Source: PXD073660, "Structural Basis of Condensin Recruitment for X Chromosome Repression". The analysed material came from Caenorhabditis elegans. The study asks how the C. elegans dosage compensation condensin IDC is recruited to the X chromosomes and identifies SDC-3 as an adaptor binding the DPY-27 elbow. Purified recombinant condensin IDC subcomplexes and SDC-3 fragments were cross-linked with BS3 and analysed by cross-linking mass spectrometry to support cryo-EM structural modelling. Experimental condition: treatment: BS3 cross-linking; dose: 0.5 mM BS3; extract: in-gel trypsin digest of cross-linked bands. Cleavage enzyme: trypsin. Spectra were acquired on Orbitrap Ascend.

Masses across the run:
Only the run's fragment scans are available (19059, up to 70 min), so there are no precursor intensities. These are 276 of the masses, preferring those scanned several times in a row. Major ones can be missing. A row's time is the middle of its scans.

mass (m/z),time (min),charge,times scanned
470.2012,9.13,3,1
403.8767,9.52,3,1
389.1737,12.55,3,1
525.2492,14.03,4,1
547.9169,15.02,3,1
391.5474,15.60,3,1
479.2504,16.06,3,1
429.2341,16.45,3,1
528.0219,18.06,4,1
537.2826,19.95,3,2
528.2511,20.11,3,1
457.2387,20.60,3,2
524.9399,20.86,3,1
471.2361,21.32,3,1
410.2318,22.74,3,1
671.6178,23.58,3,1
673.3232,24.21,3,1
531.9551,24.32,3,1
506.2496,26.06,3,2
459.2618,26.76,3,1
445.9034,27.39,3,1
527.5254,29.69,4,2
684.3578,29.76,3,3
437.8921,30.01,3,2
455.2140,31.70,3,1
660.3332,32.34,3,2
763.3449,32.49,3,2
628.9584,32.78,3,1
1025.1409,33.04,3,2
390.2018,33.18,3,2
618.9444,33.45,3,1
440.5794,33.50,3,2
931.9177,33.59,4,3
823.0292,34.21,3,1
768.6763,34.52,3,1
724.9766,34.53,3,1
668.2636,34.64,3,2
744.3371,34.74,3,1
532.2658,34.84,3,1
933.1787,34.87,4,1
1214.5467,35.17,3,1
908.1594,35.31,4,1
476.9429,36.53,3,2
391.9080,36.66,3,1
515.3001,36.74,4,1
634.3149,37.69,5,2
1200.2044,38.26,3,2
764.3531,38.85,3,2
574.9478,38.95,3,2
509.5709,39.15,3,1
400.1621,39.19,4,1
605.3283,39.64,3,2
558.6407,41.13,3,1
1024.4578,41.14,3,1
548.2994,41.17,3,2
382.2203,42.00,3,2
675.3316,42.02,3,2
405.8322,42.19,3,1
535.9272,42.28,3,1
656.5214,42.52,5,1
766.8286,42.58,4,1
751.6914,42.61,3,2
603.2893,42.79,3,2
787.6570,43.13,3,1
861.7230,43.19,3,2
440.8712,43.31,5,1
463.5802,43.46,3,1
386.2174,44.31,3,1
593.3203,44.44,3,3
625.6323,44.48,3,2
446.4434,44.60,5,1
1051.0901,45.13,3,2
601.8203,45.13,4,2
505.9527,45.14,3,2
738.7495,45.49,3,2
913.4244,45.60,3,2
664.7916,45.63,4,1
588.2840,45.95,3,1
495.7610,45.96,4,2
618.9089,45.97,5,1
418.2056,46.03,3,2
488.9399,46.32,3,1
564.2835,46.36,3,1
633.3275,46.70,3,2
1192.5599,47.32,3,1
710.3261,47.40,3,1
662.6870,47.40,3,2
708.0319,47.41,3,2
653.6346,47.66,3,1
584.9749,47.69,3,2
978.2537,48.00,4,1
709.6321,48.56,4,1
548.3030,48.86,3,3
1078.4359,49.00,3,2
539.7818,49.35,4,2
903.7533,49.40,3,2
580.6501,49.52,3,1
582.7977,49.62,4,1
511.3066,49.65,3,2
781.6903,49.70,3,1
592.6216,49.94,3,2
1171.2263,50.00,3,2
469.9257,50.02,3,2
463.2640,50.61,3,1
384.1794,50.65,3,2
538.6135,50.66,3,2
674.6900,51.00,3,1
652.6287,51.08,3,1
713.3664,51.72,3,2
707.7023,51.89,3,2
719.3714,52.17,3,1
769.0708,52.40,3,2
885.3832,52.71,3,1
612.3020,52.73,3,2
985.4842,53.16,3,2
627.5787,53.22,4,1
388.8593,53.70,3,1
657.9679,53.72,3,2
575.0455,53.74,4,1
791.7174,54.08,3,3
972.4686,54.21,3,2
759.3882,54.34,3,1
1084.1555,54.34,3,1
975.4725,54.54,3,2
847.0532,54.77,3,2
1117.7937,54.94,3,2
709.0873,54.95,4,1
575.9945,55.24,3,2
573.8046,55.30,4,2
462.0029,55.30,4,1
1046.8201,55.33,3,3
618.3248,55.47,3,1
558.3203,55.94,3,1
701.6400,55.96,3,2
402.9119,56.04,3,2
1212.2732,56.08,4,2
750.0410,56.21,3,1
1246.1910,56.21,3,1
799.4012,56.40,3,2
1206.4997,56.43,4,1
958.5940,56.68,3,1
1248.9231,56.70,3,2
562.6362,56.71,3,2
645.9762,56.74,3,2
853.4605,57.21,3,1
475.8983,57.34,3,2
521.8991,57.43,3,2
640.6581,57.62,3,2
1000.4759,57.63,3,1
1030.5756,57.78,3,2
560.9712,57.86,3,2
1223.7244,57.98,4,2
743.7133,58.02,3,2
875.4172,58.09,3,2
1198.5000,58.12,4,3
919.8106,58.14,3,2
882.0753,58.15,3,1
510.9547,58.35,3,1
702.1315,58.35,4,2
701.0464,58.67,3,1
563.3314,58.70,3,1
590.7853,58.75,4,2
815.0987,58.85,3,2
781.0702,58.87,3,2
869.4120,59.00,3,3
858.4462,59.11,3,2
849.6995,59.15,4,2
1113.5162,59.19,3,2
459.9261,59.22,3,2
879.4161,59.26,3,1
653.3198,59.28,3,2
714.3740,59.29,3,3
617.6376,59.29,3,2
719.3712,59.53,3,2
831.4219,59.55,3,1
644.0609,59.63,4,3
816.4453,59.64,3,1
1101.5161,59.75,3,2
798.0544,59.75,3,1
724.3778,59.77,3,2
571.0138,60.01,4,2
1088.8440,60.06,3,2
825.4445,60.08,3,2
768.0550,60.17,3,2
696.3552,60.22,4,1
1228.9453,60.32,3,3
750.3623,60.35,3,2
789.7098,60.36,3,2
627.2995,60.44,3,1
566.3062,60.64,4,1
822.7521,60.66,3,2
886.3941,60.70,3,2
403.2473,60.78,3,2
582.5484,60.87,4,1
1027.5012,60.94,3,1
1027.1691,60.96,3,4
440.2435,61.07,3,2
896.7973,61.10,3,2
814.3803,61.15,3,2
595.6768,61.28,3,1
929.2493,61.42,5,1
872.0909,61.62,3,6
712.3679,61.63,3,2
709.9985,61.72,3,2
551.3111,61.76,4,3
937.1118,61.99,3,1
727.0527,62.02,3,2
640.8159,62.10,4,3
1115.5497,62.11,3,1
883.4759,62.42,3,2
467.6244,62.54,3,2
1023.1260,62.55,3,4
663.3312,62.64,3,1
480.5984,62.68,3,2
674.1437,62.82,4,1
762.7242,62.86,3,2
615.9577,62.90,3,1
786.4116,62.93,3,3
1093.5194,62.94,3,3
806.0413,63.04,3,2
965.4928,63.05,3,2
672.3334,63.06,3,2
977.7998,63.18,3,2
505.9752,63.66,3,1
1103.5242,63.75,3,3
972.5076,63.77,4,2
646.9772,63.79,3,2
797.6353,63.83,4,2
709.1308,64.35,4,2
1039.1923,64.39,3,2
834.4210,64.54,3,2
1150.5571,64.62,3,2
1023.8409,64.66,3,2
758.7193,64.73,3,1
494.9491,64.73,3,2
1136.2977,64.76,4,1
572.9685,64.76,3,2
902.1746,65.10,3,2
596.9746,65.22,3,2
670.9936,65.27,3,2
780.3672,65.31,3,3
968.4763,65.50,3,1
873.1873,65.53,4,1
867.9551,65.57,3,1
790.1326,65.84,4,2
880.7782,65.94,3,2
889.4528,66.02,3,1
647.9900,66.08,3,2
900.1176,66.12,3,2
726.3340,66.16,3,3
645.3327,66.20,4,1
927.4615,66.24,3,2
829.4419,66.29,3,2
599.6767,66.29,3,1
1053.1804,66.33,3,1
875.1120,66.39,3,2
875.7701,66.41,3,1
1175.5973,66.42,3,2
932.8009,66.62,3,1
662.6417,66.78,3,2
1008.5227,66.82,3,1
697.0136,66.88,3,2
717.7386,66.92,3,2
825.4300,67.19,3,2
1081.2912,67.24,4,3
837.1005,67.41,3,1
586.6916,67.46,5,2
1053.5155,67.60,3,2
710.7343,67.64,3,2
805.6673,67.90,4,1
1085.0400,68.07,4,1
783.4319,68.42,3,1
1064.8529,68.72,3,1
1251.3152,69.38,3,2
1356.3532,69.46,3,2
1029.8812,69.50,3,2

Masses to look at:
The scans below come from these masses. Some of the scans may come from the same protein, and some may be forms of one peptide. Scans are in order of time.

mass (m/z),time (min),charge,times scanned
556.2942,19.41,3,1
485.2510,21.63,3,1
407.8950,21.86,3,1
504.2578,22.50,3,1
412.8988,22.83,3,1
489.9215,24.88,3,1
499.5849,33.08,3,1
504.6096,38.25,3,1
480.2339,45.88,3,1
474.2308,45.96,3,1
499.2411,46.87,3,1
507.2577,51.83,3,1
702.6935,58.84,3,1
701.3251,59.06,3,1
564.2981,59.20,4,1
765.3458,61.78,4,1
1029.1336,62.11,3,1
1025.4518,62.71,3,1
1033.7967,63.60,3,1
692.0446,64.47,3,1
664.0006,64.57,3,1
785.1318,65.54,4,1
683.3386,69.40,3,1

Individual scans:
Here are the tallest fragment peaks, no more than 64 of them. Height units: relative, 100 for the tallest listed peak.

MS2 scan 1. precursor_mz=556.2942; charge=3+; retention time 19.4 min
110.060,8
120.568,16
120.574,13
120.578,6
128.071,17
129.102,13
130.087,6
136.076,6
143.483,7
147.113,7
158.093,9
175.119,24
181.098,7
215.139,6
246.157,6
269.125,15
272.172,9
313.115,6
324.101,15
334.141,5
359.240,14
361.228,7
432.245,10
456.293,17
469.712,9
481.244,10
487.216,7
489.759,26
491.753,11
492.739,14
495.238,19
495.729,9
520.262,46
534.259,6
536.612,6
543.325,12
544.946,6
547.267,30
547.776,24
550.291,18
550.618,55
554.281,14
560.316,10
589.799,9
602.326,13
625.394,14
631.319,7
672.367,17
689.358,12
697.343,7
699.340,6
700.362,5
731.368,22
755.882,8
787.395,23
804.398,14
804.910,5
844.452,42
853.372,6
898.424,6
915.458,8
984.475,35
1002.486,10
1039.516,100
Candidate peptides:
  RLLAH(+57.02)TNDEATNVR - 60%
Source protein: Condensin complex subunit 1 (dpy-28, Q9U2M1), if the peptide is right
Fragment ions: parent-NH3+++ (550.62), b8++ (489.76), y1 (175.12), parent-H2O+++ (550.29), b9++ (554.28), y6 (689.36), y5 (560.32), b7++ (432.25), b8-NH3++ (481.24), y1-NH3 (158.09), b10++ (589.80), y13++ (755.88), b11-H2O++ (631.32), b12++ (697.34), y12++ (699.34)

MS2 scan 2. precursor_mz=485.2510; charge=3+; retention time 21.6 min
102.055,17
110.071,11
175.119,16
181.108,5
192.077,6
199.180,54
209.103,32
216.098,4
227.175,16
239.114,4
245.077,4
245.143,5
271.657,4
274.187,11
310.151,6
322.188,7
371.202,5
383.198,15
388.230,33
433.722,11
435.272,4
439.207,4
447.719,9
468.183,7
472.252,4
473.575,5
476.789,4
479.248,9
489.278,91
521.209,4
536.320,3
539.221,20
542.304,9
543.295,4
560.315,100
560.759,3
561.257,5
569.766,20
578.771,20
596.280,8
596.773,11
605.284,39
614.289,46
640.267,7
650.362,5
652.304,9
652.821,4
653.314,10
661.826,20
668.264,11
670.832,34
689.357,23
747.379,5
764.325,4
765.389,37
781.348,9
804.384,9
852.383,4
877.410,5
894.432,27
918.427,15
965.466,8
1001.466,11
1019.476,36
Candidate peptides:
  LLAHTNDEATNVR - 99%
Source protein: Condensin complex subunit 1 (dpy-28, Q9U2M1)
Fragment ions: y5 (560.32), y4 (489.28), a2 (199.18), y11++ (614.29), y11-H2O++ (605.28), b7 (765.39), y9 (1019.48), y12++ (670.83), y3 (388.23), int AH (209.10), b8 (894.43), y6 (689.36), y10++ (578.77), y10-H2O++ (569.77), y12-H2O++ (661.83), immonium E (102.06), y1 (175.12), b2 (227.18), y8 (918.43), b7++ (383.20), y2 (274.19), immonium H (110.07), y9-H2O (1001.47), y5-H2O (542.30), y7 (804.38), b8++ (447.72), parent-H2O+++ (479.25), b9 (965.47), int LAH (322.19), int HTND (468.18), int AHT (310.15), b6 (650.36), y4++ (245.14), int AH-CO (181.11), y3-NH3 (371.20), b8-NH3 (877.41), b7-H2O (747.38), int TN (216.10), y5-H2O++ (271.66), int HT (239.11), int DE (245.08), y4-NH3 (472.25), b4 (435.27), b8-NH3++ (439.21), b5 (536.32)

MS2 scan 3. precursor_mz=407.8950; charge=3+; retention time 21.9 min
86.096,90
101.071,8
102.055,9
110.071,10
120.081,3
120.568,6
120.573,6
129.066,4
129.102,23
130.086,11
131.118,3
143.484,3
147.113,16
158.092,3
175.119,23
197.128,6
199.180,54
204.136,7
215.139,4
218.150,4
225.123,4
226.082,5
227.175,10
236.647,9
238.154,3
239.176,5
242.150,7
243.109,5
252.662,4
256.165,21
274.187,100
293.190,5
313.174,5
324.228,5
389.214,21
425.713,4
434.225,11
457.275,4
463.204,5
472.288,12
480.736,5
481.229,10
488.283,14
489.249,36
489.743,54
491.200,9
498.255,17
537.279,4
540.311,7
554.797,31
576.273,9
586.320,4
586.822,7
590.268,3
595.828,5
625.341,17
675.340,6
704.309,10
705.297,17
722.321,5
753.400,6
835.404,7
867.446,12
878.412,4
Candidate peptides:
  LLQNQHVN(+0.98)VR - 99%
Source protein: Condensin complex subunit 1 (dpy-28, Q9U2M1)
Fragment ions: y2 (274.19), immonium L/I (86.10), y8-NH3++ (489.74), a2 (199.18), y9++ (554.80), y1 (175.12), y3 (389.21), y8++ (498.26), y5 (625.34), y4 (488.28), y7 (867.45), y7++ (434.23), immonium H (110.07), b2 (227.18), immonium Q (101.07), int LQ (242.15), y6 (753.40), y5++ (313.17), int QN (243.11), y7-NH3++ (425.71), y1-NH3 (158.09)

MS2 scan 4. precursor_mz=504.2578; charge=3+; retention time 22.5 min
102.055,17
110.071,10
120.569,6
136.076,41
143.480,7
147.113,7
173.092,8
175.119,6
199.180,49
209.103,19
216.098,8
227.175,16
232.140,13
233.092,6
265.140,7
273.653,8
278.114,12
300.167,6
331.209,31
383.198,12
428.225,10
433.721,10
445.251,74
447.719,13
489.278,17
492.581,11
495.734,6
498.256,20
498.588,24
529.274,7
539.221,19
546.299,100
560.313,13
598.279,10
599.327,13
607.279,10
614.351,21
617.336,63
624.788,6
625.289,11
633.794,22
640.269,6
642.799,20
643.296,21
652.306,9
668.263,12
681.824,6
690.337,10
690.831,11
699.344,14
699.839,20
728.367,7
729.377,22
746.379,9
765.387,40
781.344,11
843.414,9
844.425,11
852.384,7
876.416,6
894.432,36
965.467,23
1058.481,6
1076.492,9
Candidate peptides: no peptide assigned

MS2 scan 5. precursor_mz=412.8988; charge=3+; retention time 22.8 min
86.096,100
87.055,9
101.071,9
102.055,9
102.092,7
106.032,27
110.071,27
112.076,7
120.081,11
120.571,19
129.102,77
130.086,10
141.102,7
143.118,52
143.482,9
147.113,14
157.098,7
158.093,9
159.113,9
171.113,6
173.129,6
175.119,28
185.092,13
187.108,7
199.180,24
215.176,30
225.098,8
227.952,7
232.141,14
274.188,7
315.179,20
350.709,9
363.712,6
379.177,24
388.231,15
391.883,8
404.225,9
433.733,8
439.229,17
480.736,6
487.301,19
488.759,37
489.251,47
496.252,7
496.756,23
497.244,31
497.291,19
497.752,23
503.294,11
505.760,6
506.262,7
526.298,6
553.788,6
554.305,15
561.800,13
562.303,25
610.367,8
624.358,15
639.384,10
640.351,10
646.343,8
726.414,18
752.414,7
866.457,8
Candidate peptides: not identified

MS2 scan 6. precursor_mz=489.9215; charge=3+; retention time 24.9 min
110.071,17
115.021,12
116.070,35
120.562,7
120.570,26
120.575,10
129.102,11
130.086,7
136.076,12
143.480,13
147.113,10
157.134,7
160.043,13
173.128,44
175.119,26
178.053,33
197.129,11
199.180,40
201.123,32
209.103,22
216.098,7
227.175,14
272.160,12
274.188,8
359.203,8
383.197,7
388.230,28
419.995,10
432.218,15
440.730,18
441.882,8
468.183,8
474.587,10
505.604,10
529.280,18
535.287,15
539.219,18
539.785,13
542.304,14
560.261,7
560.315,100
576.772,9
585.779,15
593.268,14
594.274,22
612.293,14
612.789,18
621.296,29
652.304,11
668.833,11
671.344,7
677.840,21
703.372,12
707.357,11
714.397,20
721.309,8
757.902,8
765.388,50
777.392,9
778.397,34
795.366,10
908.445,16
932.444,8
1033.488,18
Against scan 2, this peptide measures about 14.01 Da heavier. Recurring here: scan 2's b2, b7, b7++, y1, y2, y3 and y5. Shifted by that mass, divided by the ion's charge: scan 2's b8 to 908.45, y6 to 703.37, y8 to 932.44, y9 to 1033.49, y10++ to 585.78.
Candidate peptides:
  LLAHTNDE(+14.02)ATNVR - 90%
Source protein: Condensin complex subunit 1 (dpy-28, Q9U2M1)
Fragment ions: y5 (560.32), b7 (765.39), a2 (199.18), y11++ (621.30), y3 (388.23), y1 (175.12), int AH (209.10), y12++ (677.84), y11-NH3++ (612.79), y9 (1033.49), immonium H (110.07), b8 (908.45), y10++ (585.78), y11-H2O++ (612.29), y5-H2O (542.30), b2 (227.18), y6 (703.37), y12-H2O++ (668.83), y10-H2O++ (576.77), y2 (274.19), int HTND (468.18), y8 (932.44), int TN (216.10), b7++ (383.20)

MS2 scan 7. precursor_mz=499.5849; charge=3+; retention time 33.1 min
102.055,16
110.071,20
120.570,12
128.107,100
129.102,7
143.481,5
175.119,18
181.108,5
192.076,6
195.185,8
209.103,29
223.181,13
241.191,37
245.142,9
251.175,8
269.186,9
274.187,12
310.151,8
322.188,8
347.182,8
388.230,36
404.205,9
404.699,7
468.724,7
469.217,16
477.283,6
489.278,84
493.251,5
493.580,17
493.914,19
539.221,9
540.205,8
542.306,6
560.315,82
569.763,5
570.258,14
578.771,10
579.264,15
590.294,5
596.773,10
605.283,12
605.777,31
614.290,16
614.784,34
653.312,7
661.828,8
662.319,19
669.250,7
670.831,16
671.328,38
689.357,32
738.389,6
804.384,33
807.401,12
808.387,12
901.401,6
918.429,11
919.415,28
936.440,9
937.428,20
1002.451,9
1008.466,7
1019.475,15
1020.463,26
Against scan 2, the neutral mass is about 43.00 Da heavier. Shared peaks include that scan's y5, y6, y7, y8, y9, y10++, y11++ and y12++. Shifted by that mass, divided by the ion's charge: scan 2's b7 to 808.39, b7++ to 404.70, b8++ to 469.22, b9 to 1008.47.
Candidate peptides:
  (+43.01)-LLAHTNDEATNVR - 85%
Source protein: Condensin complex subunit 1 (dpy-28, Q9U2M1)
Fragment ions: y4 (489.28), y5 (560.32), y3 (388.23), y7 (804.38), y6 (689.36), y11-NH3++ (605.78), int AH (209.10), immonium H (110.07), y12-NH3++ (662.32), parent-NH3+++ (493.91), y1 (175.12), parent-H2O+++ (493.58), immonium E (102.06), y11++ (614.29), y12++ (670.83), b8++ (469.22), y9 (1019.48), y10-NH3++ (570.26), y2 (274.19), b7 (808.39), y11-H2O++ (605.28), y8 (918.43), y10++ (578.77), y4++ (245.14), y9-NH3 (1002.45), int LAH (322.19), int AHT (310.15), b7++ (404.70), b12-NH3++ (653.31), b9 (1008.47), a1 (129.10), y5-H2O (542.31), y8-NH3 (901.40), int AH-CO (181.11), y10-H2O++ (569.76)

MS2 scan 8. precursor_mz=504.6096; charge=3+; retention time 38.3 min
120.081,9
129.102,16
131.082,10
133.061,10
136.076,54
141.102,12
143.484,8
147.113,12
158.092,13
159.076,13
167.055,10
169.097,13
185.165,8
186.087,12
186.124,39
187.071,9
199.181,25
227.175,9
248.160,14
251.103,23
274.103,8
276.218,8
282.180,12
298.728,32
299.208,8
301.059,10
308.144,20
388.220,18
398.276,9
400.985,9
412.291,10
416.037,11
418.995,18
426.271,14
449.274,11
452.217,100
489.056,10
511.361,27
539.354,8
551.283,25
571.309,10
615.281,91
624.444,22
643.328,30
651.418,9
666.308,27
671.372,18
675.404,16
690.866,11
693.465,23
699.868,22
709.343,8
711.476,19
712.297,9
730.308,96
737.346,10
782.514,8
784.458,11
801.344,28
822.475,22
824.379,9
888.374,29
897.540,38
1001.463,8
Candidate peptides:
  ILK(+57.02)VLSADYGM(+15.99)TK - 90%
Source protein: Condensin complex subunit 1 (dpy-28, Q9U2M1)
Fragment ions: y4 (452.22), y6 (730.31), y5 (615.28), immonium Y (136.08), b8 (897.54), y11++ (643.33), y8 (888.37), y7 (801.34), y6-CH4SO (666.31), b4 (511.36), y5-CH4SO (551.28), a2 (199.18), b6-H2O (693.47), y12++ (699.87), b5 (624.44), y5++ (308.14), b6 (711.48), y4-CH4SO (388.22), y1-H2O (129.10), y2 (248.16), int SA (159.08), y1 (147.11), y12-H2O++ (690.87), b8++ (449.27), b3 (412.29), int SA-CO (131.08), y7-CH4SO (737.35), b2 (227.18), int LK(+57.02)V (398.28), y8-CH4SO (824.38), int AD (187.07), y6-H2O (712.30), b7 (782.51), int SAD (274.10), int LK(+57.02) (299.21), y9 (1001.46)

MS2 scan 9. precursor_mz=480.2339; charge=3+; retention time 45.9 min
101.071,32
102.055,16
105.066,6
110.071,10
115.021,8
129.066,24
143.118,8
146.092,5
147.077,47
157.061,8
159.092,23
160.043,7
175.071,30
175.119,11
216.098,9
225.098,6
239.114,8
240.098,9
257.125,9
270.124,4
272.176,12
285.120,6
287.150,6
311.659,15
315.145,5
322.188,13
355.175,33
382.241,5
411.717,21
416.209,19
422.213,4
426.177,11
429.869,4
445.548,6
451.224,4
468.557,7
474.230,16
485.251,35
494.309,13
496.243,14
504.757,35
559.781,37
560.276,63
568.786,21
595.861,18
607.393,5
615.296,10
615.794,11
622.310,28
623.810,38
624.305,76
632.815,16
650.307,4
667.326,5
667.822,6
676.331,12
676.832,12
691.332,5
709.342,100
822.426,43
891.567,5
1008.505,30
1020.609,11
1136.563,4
Candidate peptides:
  SSQQWISHYFR - 99%
Source protein: Condensin complex subunit 1 (dpy-28, Q9U2M1)
Fragment ions: y5 (709.34), y9-NH3++ (624.31), y8-NH3++ (560.28), a2 (147.08), y6 (822.43), y9-H2O++ (623.81), y8-H2O++ (559.78), y3 (485.25), y7++ (504.76), y5++ (355.18), immonium Q (101.07), b2 (175.07), y7 (1008.51), y4 (622.31), immonium W (159.09), y6++ (411.72), y8++ (568.79), y9++ (632.82), parent-H2O+++ (474.23), y4++ (311.66), y7-NH3++ (496.24), y2 (322.19), y10++ isotope (676.83), y10++ (676.33), y1 (175.12), immonium H (110.07), int SQ (216.10), int QQ (257.13), b2-H2O (157.06), int QW-CO (287.15), b3-H2O (285.12), y10-NH3++ (667.82), int SH (225.10), y10-H2O++ (667.33), int QW (315.15), y5-H2O (691.33), y10+++ (451.22), y8 (1136.56), y9+++ (422.21)

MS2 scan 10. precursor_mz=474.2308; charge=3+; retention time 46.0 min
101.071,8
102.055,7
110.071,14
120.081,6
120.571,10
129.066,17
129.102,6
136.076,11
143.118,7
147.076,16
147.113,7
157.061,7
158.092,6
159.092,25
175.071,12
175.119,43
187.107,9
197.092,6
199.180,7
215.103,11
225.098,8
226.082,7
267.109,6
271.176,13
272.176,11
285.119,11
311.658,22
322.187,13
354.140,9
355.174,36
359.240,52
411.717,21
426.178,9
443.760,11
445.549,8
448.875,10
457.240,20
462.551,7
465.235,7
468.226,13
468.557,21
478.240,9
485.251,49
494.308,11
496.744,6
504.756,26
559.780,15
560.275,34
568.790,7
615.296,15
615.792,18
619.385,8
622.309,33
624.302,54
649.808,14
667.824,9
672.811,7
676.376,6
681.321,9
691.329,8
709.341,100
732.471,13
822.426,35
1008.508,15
Candidate peptides:
  SS(-18.01)QQWISHYFR - 40%
  S(-18.01)SQQWISHYFR - 40%
The doubt is over which residue is modified.
Source protein: Condensin complex subunit 1 (dpy-28, Q9U2M1)
Fragment ions for the leading candidate: y5 (709.34), y9-NH3++ (624.30), y3 (485.25), y1 (175.12), y5++ (355.17), y6 (822.43), y8-NH3++ (560.28), y4 (622.31), y7++ (504.76), immonium W (159.09), y4++ (311.66), parent-NH3+++ (468.56), y6++ (411.72), a2 (129.07), y8-H2O++ (559.78), y7 (1008.51), immonium H (110.07), y2 (322.19), parent-H2O+++ (468.23), b3 (285.12), immonium Y (136.08), int SH (225.10), y5-H2O (691.33), immonium Q (101.07), y8++ (568.79), b2 (157.06), b3-H2O (267.11), y1-NH3 (158.09), immonium F (120.08)

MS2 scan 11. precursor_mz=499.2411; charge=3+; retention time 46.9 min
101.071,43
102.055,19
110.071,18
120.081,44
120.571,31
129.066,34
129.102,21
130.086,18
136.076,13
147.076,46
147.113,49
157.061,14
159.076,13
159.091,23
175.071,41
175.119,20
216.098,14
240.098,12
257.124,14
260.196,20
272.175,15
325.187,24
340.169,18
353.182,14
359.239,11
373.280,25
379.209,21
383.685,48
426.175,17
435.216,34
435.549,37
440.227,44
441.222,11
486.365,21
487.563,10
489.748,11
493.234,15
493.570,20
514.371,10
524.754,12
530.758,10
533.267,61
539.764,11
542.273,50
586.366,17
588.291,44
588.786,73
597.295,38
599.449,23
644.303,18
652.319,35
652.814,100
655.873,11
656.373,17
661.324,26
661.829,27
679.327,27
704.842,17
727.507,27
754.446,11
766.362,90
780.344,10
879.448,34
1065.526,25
Candidate peptides: no peptide assigned

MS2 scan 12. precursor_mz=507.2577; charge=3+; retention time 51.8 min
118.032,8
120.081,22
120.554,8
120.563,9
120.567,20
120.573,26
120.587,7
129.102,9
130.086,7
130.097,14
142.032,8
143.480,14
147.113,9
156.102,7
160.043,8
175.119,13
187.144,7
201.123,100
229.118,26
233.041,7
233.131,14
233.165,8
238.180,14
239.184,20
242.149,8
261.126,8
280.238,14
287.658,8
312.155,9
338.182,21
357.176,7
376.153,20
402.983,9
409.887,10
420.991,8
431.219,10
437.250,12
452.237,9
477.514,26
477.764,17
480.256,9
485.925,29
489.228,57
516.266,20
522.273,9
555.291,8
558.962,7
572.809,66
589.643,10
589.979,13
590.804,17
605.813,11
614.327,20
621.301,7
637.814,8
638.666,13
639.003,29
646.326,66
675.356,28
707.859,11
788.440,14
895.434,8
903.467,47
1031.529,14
Candidate peptides:
  DLM(+15.99)LQDITHVYR - 99%
Source protein: Condensin complex subunit 1 (dpy-28, Q9U2M1)
Fragment ions: a2 (201.12), y10++ (646.33), y9++ (572.81), y7 (903.47), parent-CH4SO+++ (485.93), y5 (675.36), b2 (229.12), y2 (338.18), y8++ (516.27), y10-CH4SO++ (614.33), b3 (376.15), int LM(+15.99)-CO (233.13), y8 (1031.53), y6 (788.44), y1 (175.12), y3 (437.25), y10+++ (431.22), y7++ (452.24), b3-CH4SO (312.16), y10-NH3++ (637.81), int LM(+15.99) (261.13), y4++ (287.66), int LQ (242.15), int LQD (357.18)

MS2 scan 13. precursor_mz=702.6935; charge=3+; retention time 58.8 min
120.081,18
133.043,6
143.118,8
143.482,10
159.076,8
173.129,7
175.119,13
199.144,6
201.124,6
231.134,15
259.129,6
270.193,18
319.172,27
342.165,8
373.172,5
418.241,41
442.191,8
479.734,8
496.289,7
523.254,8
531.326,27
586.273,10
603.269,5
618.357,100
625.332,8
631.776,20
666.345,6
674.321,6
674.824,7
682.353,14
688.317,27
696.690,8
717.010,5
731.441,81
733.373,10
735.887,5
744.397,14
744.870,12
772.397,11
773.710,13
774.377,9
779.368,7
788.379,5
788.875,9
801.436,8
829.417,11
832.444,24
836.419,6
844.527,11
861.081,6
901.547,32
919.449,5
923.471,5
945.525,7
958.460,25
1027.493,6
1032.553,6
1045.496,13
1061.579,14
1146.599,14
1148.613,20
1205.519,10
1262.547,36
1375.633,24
Candidate peptides:
  RIPEE(+57.02)FESC(+57.02)GLLSIVGSR - 45%
  RIPEEFE(+57.02)SC(+57.02)GLLSIVGSR - 25%
The doubt is over which residue is modified.
Source protein: Condensin complex subunit 1 (dpy-28, Q9U2M1), if the peptide is right
Fragment ions for the leading candidate: y6 (618.36), y7 (731.44), y4 (418.24), b10 (1262.55), y9 (901.55), y5 (531.33), b11++ (688.32), y3 (319.17), b7 (958.46), b11 (1375.63), b10++ (631.78), y11 (1148.61), immonium F (120.08), b2 (270.19), b5 (682.35), y10 (1061.58), b8 (1045.50), y1 (175.12), y8 (844.53), b6 (829.42), b9 (1205.52), b13++ isotope (788.88), parent-H2O+++ (696.69), b8++ (523.25), b7++ (479.73), b13-H2O++ (779.37), b4 (496.29), int LS-CO (173.13), int LS (201.12), b8-H2O (1027.49), immonium C(cam) (133.04), b9++ (603.27), b13++ (788.38)

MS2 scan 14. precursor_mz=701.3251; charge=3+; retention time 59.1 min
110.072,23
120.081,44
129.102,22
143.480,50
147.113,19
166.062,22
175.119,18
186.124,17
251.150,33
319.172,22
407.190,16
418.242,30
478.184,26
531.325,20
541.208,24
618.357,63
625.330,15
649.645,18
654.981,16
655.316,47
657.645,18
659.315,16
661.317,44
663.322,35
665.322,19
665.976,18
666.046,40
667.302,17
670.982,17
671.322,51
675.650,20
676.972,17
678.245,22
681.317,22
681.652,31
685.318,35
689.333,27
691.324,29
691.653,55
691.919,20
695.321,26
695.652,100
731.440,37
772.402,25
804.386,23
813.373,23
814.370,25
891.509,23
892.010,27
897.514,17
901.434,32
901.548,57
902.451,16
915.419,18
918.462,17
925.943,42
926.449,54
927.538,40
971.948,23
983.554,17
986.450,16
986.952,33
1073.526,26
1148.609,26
Candidate peptides:
  RIPEEFESC(+57.02)GLLSIVGSR + an iron(III) ion in place of three protons (+52.911 Da) (site open) - 90%
Source protein: Condensin complex subunit 1 (dpy-28, Q9U2M1)
Fragment ions: parent-NH3+++ (695.65), y6 (618.36), y9 (901.55), immonium F (120.08), y7 (731.44), y4 (418.24), parent-H2O+++ (695.32), y11 (1148.61), y3 (319.17), b5 (678.25), y5 (531.33), y1 (175.12)

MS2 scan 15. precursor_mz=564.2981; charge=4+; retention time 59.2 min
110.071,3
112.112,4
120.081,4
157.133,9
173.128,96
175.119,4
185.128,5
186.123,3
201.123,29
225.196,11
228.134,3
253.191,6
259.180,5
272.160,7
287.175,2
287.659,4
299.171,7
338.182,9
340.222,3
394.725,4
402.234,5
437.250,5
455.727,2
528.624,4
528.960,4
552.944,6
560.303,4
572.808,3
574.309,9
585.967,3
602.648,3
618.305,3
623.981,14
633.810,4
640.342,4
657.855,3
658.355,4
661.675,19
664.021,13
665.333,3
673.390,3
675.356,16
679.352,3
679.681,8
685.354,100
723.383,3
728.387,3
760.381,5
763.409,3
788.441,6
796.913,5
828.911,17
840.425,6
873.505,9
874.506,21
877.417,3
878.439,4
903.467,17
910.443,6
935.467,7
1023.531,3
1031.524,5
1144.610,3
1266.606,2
Relative to scan 12, the neutral mass is about 734.41 Da heavier. Shared peaks include scan 12's y2, y3, y4++, y5, y6, y7, y8 and y9++.
Candidate peptides:
  SLAINVHDLM(+15.99)LQDITHVYR - 99%
Source protein: Condensin complex subunit 1 (dpy-28, Q9U2M1)
Fragment ions: y17+++ (685.35), a2 (173.13), b2 (201.12), y16+++ (661.68), y13++ (828.91), y7 (903.47), y5 (675.36), y15+++ (623.98), y2 (338.18), int LA-CO (157.13), y4 (574.31), y15++ (935.47), b3 (272.16), int AIN (299.17), y13+++ (552.94), y6 (788.44), y13-CH4SO++ (796.91), int LA (185.13), y8 (1031.52), y12++ (760.38), y3 (437.25), y4++ (287.66), y6++ (394.73), y14++ (878.44), y1 (175.12), immonium H (110.07), y9++ (572.81), int IN (228.13), y14+++ (585.97), y12-CH4SO++ (728.39), y9 (1144.61)

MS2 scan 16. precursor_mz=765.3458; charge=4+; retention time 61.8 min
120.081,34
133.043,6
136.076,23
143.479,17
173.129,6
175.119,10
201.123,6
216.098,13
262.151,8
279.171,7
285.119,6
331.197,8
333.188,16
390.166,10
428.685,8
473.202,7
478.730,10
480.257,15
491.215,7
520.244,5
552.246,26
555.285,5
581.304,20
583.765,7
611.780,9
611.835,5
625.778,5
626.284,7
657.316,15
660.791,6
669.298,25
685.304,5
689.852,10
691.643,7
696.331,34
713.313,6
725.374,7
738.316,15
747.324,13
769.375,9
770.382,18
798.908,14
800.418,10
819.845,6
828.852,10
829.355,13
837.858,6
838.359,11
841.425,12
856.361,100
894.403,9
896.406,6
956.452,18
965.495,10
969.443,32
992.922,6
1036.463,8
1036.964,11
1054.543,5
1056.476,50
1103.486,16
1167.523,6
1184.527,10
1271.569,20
Candidate peptides:
  M(+15.99)STLHALADM(+15.99)FSSSYLSQSLC(+57.02)DTFASR - 99%
Source protein: Condensin complex subunit 1 (dpy-28, Q9U2M1)
Fragment ions: y7 (856.36), y9 (1056.48), immonium F (120.08), y6 (696.33), y8 (969.44), b10++ (552.25), b12++ (669.30), immonium Y (136.08), y11 (1271.57), y5 (581.30), b7 (770.38), b9 (956.45), b10 (1103.49), y3 (333.19), y4 (480.26), b14-H2O++ (747.32), int SQ (216.10), b15-H2O++ isotope (829.36), b8 (841.43), b19-H2O++ isotope (1036.96), y7-H2O (838.36), b15-H2O++ (828.85), y10 (1184.53), b9++ (478.73), y1 (175.12), b16++ (894.40), b19-H2O++ (1036.46), y2 (262.15), y7++ (428.69), b11++ isotope (626.28), y10-H2O++ (583.77), int LS-CO (173.13), b15++ (837.86), immonium C(cam) (133.04), int LS (201.12), b11++ (625.78)

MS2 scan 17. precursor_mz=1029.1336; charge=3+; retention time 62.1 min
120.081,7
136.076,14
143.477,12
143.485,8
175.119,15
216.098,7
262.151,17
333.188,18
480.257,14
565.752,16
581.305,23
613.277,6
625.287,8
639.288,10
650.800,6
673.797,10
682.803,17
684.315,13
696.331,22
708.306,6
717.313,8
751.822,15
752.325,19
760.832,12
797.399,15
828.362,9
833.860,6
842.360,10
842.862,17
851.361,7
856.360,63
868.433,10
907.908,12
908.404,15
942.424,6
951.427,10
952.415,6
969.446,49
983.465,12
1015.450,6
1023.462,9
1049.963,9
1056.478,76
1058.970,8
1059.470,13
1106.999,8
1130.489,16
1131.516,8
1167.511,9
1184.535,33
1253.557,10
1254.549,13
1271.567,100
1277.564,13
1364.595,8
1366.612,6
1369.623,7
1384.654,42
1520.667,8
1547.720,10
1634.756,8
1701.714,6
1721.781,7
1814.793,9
Candidate peptides: none found

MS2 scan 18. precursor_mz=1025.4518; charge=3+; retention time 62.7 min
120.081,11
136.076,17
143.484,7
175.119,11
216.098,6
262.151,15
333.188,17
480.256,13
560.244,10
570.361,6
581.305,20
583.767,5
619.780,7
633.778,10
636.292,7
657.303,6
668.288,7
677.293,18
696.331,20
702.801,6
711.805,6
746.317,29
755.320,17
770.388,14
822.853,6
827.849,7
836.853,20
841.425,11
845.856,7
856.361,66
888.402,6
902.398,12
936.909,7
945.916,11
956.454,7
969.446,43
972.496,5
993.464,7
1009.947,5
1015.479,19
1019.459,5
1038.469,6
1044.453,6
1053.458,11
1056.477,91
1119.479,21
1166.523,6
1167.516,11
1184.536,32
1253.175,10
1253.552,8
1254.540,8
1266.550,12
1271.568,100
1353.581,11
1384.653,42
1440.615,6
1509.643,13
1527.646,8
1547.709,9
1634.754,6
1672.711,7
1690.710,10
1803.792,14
Relative to scan 16, the neutral mass is about 15.98 Da heavier. The peaks in common include scan 16's y4, y5, y6, y7, y8, y9, y10 and y11. Moved by the same mass, divided by the ion's charge: scan 16's b10 to 1119.48, b10++ to 560.24, b11++ to 633.78, b12++ to 677.29, b15++ to 845.86.
Candidate peptides:
  M(+15.99)STLHALADM(+31.99)FSSSYLSQSLC(+57.02)DTFASR - 85%
  MSTLH(+15.99)ALADM(+31.99)FSSSYLSQSLC(+57.02)DTFASR - 5%
The doubt is over which residue is modified.
Source protein: Condensin complex subunit 1 (dpy-28, Q9U2M1)
Fragment ions for the leading candidate: y11 (1271.57), y9 (1056.48), y7 (856.36), y8 (969.45), y12 (1384.65), y10 (1184.54), b10 (1119.48), y5 (581.31), y6 (696.33), b15-H2O++ (836.85), b12++ (677.29), b14-H2O++ (755.32), immonium Y (136.08), y3 (333.19), y2 (262.15), b7 (770.39), b16 (1803.79), y4 (480.26), b14-H2O (1509.64), b16++ (902.40), b11 (1266.55), b8 (841.43), b12 (1353.58), b17++ (945.92), y1 (175.12), b19++ (1053.46), immonium F (120.08), y10-NH3 (1167.52), b15 (1690.71), b11++ (633.78), b10++ (560.24), y13 (1547.71), y11-NH3 (1254.54), y11-H2O (1253.55), b14 (1527.65), b12-H2O++ (668.29), b15++ (845.86), b15-H2O (1672.71), y11++ (636.29), b9 (956.45), b17-H2O++ (936.91), y14 (1634.75), b13-H2O++ (711.81), y9-H2O (1038.47), b19-H2O++ (1044.45), b6 (657.30), int SQ (216.10), y10-H2O (1166.52), b13 (1440.62), parent-H2O+++ (1019.46), y10-H2O++ (583.77), b18++ (1009.95)

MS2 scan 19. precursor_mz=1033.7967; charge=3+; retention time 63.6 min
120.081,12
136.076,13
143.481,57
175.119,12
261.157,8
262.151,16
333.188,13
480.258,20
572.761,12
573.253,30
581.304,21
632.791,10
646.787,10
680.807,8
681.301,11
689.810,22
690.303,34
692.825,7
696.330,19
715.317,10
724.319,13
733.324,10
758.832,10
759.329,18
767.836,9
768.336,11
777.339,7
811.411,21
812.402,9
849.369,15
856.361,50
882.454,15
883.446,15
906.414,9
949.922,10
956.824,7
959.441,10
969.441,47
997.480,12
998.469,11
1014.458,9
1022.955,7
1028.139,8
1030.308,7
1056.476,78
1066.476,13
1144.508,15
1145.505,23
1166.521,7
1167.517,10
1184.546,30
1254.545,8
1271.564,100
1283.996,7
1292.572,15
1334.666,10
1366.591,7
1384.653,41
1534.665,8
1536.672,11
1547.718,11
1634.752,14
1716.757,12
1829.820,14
Candidate peptides:
  MSTLH(+57.02)ALADM(+15.99)FSSSYLSQSLC(+57.02)DTFASR - 50%
  (+57.02)-MSTLHALADM(+15.99)FSSSYLSQSLC(+57.02)DTFASR - 15%
The doubt is over which residue is modified.
Source protein: Condensin complex subunit 1 (dpy-28, Q9U2M1), if the peptide is right
Fragment ions for the leading candidate: y11 (1271.56), y9 (1056.48), y7 (856.36), y8 (969.44), y12 (1384.65), y10 (1184.55), b12++ (689.81), y5 (581.30), b7 (811.41), y4 (480.26), y6 (696.33), y2 (262.15), b15-H2O++ (849.37), b8 (882.45), b10 (1144.51), y14 (1634.75), y3 (333.19), immonium Y (136.08), b13-H2O++ (724.32), b10++ (572.76), immonium F (120.08), b9 (997.48), y1 (175.12), b14-H2O++ isotope (768.34), y13 (1547.72), y10-NH3 (1167.52), b13++ (733.32), b14-H2O++ (767.84), b12-H2O++ (680.81), parent-NH3+++ (1028.14), b14-H2O (1534.67), y11-NH3 (1254.55), y12++ (692.83), y10-H2O (1166.52)

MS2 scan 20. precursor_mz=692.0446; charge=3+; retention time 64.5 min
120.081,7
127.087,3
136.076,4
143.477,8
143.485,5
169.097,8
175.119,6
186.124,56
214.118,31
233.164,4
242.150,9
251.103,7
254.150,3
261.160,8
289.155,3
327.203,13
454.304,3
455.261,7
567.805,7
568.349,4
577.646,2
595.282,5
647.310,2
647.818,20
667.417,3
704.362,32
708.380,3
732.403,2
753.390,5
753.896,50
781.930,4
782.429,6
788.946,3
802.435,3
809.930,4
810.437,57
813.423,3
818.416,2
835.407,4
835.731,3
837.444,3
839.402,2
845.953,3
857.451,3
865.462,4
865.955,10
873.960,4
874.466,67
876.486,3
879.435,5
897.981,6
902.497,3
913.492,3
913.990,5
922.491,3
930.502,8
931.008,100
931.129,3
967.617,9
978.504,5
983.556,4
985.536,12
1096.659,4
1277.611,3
Candidate peptides:
  NVLQLVIC(+57.02)RVGNLYAGER - 99%
Source protein: Condensin complex subunit 1 (dpy-28, Q9U2M1)
Fragment ions: y16++ (931.01), y15++ (874.47), y14++ (810.44), a2 (186.12), y13++ (753.90), y12++ (704.36), b2 (214.12), y11++ (647.82), b3 (327.20), y15-NH3++ (865.96), int LQ (242.15), b4 (455.26), y10++ (567.81), y1 (175.12), y9 (978.50), y5 (595.28), y8 (879.44), y15-H2O++ (865.46), immonium Y (136.08), b5 (568.35), y16-NH3++ (922.49), y11-NH3 (1277.61), b6 (667.42), int VLQL (454.30)

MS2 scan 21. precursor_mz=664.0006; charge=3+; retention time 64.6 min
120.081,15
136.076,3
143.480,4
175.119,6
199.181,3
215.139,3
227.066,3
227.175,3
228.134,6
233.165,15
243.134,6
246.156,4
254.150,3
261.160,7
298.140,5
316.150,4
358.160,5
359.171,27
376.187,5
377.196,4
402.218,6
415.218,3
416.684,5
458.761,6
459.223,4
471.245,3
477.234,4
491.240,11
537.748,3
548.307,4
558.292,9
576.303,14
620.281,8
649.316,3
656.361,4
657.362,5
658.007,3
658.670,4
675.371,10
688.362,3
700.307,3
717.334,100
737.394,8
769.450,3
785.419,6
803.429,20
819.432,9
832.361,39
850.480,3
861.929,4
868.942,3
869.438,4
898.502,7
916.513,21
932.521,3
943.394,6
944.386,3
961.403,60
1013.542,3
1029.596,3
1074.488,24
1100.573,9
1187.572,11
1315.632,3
Candidate peptides:
  FLDTVVQLLEDPENMAR - 99%
Source protein: Condensin complex subunit 1 (dpy-28, Q9U2M1)
Fragment ions: y6 (717.33), y8 (961.40), y7 (832.36), y6++ (359.17), y9 (1074.49), b8 (916.51), b7 (803.43), a2 (233.17), immonium F (120.08), b5 (576.30), y4 (491.24), y10 (1187.57), b6 (675.37), b5-H2O (558.29), y5 (620.28), b8-H2O (898.50), b2 (261.16), int LE (243.13), y1 (175.12), int VQ (228.13), b7-H2O (785.42), y8-H2O (943.39), int DTV-H2O (298.14), b3 (376.19), y7++ (416.68), int LED (358.16), b6-H2O (657.36), a5 (548.31), b4 (477.23), y2 (246.16), y3 (377.20), int DTV (316.15), b4-H2O (459.22), int LL-CO (199.18), int LL (227.18), int DTVV (415.22), int LLED (471.25), y6-NH3 (700.31), b9 (1029.60), y9++ (537.75), y8-NH3 (944.39), int LE-CO (215.14), y11 (1315.63), y11-H2O++ (649.32)

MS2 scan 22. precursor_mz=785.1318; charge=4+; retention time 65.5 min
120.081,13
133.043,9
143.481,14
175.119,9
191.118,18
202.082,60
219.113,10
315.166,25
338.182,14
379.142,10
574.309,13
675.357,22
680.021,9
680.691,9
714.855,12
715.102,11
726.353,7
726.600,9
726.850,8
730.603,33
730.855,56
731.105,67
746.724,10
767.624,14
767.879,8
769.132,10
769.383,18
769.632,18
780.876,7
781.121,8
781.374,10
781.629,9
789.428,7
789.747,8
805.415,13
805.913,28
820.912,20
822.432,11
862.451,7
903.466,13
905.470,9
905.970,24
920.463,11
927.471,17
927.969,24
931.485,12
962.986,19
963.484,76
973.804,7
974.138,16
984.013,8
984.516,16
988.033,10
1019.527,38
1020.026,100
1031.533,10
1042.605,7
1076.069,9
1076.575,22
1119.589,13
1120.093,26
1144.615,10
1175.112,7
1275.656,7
Compared with scan 15, the neutral mass is about 883.33 Da heavier. Recurring here: scan 15's y1, y2, y4, y5, y7, y8 and y9.
Candidate peptides:
  AFC(+57.02)M(+15.99)M(+15.99)VQSLAINVHDLMLQDITHVYR - 99%
Source protein: Condensin complex subunit 1 (dpy-28, Q9U2M1)
Fragment ions: y24++++ 2nd isotope (731.11), y24++++ isotope (730.86), y17++ (1019.53), y24++++ (730.60), y19++ isotope (1120.09), int VQS (315.17), y15++ isotope (927.97), y5 (675.36), y18++ isotope (1076.58), y13++ (820.91), a2 (191.12), parent-CH4SO++++ isotope (769.38), parent-CH4SO++++ 2nd isotope (769.63), y15++ (927.47), y16++ isotope (984.52), y24+++ isotope (974.14), y2 (338.18), y19++ (1119.59), y7 (903.47), y4 (574.31), immonium F (120.08), y21+++ (822.43), y23+++ (920.46), parent-NH3++++ 2nd isotope (781.37), b3 (379.14), y19+++ (746.72), b2 (219.11), y9 (1144.62), y8 (1031.53), parent-CH4SO++++ (769.13), y1 (175.12), y18++ (1076.07), parent-NH3++++ 3rd isotope (781.63), immonium C(cam) (133.04), y17+++ (680.02), y16++ (984.01), parent-NH3++++ isotope (781.12), y10 (1275.66), parent-NH3++++ (780.88), y20-NH3++ (1175.11), y20+++ (789.43), y24+++ (973.80)

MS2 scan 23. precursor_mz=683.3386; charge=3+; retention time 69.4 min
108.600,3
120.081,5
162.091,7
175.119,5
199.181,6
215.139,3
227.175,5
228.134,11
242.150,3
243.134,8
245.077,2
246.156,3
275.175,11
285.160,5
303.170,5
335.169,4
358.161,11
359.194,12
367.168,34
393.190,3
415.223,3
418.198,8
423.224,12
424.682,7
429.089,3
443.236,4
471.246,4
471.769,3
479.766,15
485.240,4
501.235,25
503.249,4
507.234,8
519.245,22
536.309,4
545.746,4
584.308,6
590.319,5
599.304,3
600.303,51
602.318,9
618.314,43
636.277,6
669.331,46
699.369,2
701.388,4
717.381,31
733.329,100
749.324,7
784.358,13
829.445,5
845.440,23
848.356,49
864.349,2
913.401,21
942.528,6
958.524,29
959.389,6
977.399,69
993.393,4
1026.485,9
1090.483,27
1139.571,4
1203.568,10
Candidate peptides:
  (+42.01)-FLDTVVQLLEDPENM(+15.99)AR - 80%
Source protein: Condensin complex subunit 1 (dpy-28, Q9U2M1), if the peptide is right
Fragment ions: y6 (733.33), y8 (977.40), b5-H2O (600.30), y7 (848.36), y6-CH4SO (669.33), b5 (618.31), y6++ (367.17), b6 (717.38), b8 (958.52), y9 (1090.48), b4-H2O (501.24), b7 (845.44), b4 (519.25), y8-CH4SO (913.40), y7-CH4SO (784.36), int VQ (228.13), a2 (275.18), y6-H2O++ (358.16), y10 (1203.57), y9-CH4SO (1026.49), b3 (418.20), int LE (243.13), y4 (507.23), y7++ (424.68), a1 (162.09), y8-H2O (959.39), y5 (636.28), int LL-CO (199.18), y1 (175.12), int LL (227.18), a5 (590.32), b2 (303.17), immonium F (120.08), b2-H2O (285.16), int LLED (471.25), y6-CH4SO++ (335.17), y4-CH4SO (443.24), y10-CH4SO (1139.57), y9++ (545.75), int LE-CO (215.14), y2 (246.16), int QL (242.15), y3 (393.19), b6-H2O (699.37), int ED (245.08)

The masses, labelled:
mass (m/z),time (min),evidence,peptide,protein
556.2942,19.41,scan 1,RLLAH(+57.02)TNDEATNVR (uncertain),"dpy-28, if the peptide is right"
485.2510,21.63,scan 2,LLAHTNDEATNVR,dpy-28
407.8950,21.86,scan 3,LLQNQHVN(+0.98)VR,dpy-28
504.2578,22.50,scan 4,not assigned,-
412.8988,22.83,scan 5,not assigned,-
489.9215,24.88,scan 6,LLAHTNDE(+14.02)ATNVR,dpy-28
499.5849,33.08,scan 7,(+43.01)-LLAHTNDEATNVR,dpy-28
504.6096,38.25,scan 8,ILK(+57.02)VLSADYGM(+15.99)TK,dpy-28
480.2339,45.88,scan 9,SSQQWISHYFR,dpy-28
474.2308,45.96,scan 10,SS(-18.01)QQWISHYFR (site uncertain),dpy-28
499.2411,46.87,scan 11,not assigned,-
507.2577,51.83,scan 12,DLM(+15.99)LQDITHVYR,dpy-28
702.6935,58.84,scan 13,RIPEE(+57.02)FESC(+57.02)GLLSIVGSR (only a guess),"dpy-28, if the peptide is right"
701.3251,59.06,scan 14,RIPEEFESC(+57.02)GLLSIVGSR with an iron(III) ion in place of three protons (+52.911 Da); the site is not settled,dpy-28
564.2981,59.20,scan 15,SLAINVHDLM(+15.99)LQDITHVYR,dpy-28
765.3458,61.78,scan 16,M(+15.99)STLHALADM(+15.99)FSSSYLSQSLC(+57.02)DTFASR,dpy-28
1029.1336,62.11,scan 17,not assigned,-
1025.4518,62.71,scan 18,M(+15.99)STLHALADM(+31.99)FSSSYLSQSLC(+57.02)DTFASR (site uncertain),dpy-28
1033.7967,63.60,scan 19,MSTLH(+57.02)ALADM(+15.99)FSSSYLSQSLC(+57.02)DTFASR (only a guess),"dpy-28, if the peptide is right"
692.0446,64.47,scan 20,NVLQLVIC(+57.02)RVGNLYAGER,dpy-28
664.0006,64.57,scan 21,FLDTVVQLLEDPENMAR,dpy-28
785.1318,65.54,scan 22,AFC(+57.02)M(+15.99)M(+15.99)VQSLAINVHDLMLQDITHVYR,dpy-28
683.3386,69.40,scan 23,(+42.01)-FLDTVVQLLEDPENM(+15.99)AR (uncertain),"dpy-28, if the peptide is right"

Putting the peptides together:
- Scans 2, 3, 6, 7, 8, 9, 10, 12, 14, 15, 16, 18, 20, 21 and 22: 11 peptides of Condensin complex subunit 1 (dpy-28, Q9U2M1). These scans cover residues 248-288, 335-352, 360-422, 433-445 and 460-477 of its 1499 residues. Scans 1, 13, 19 and 23 may belong here too.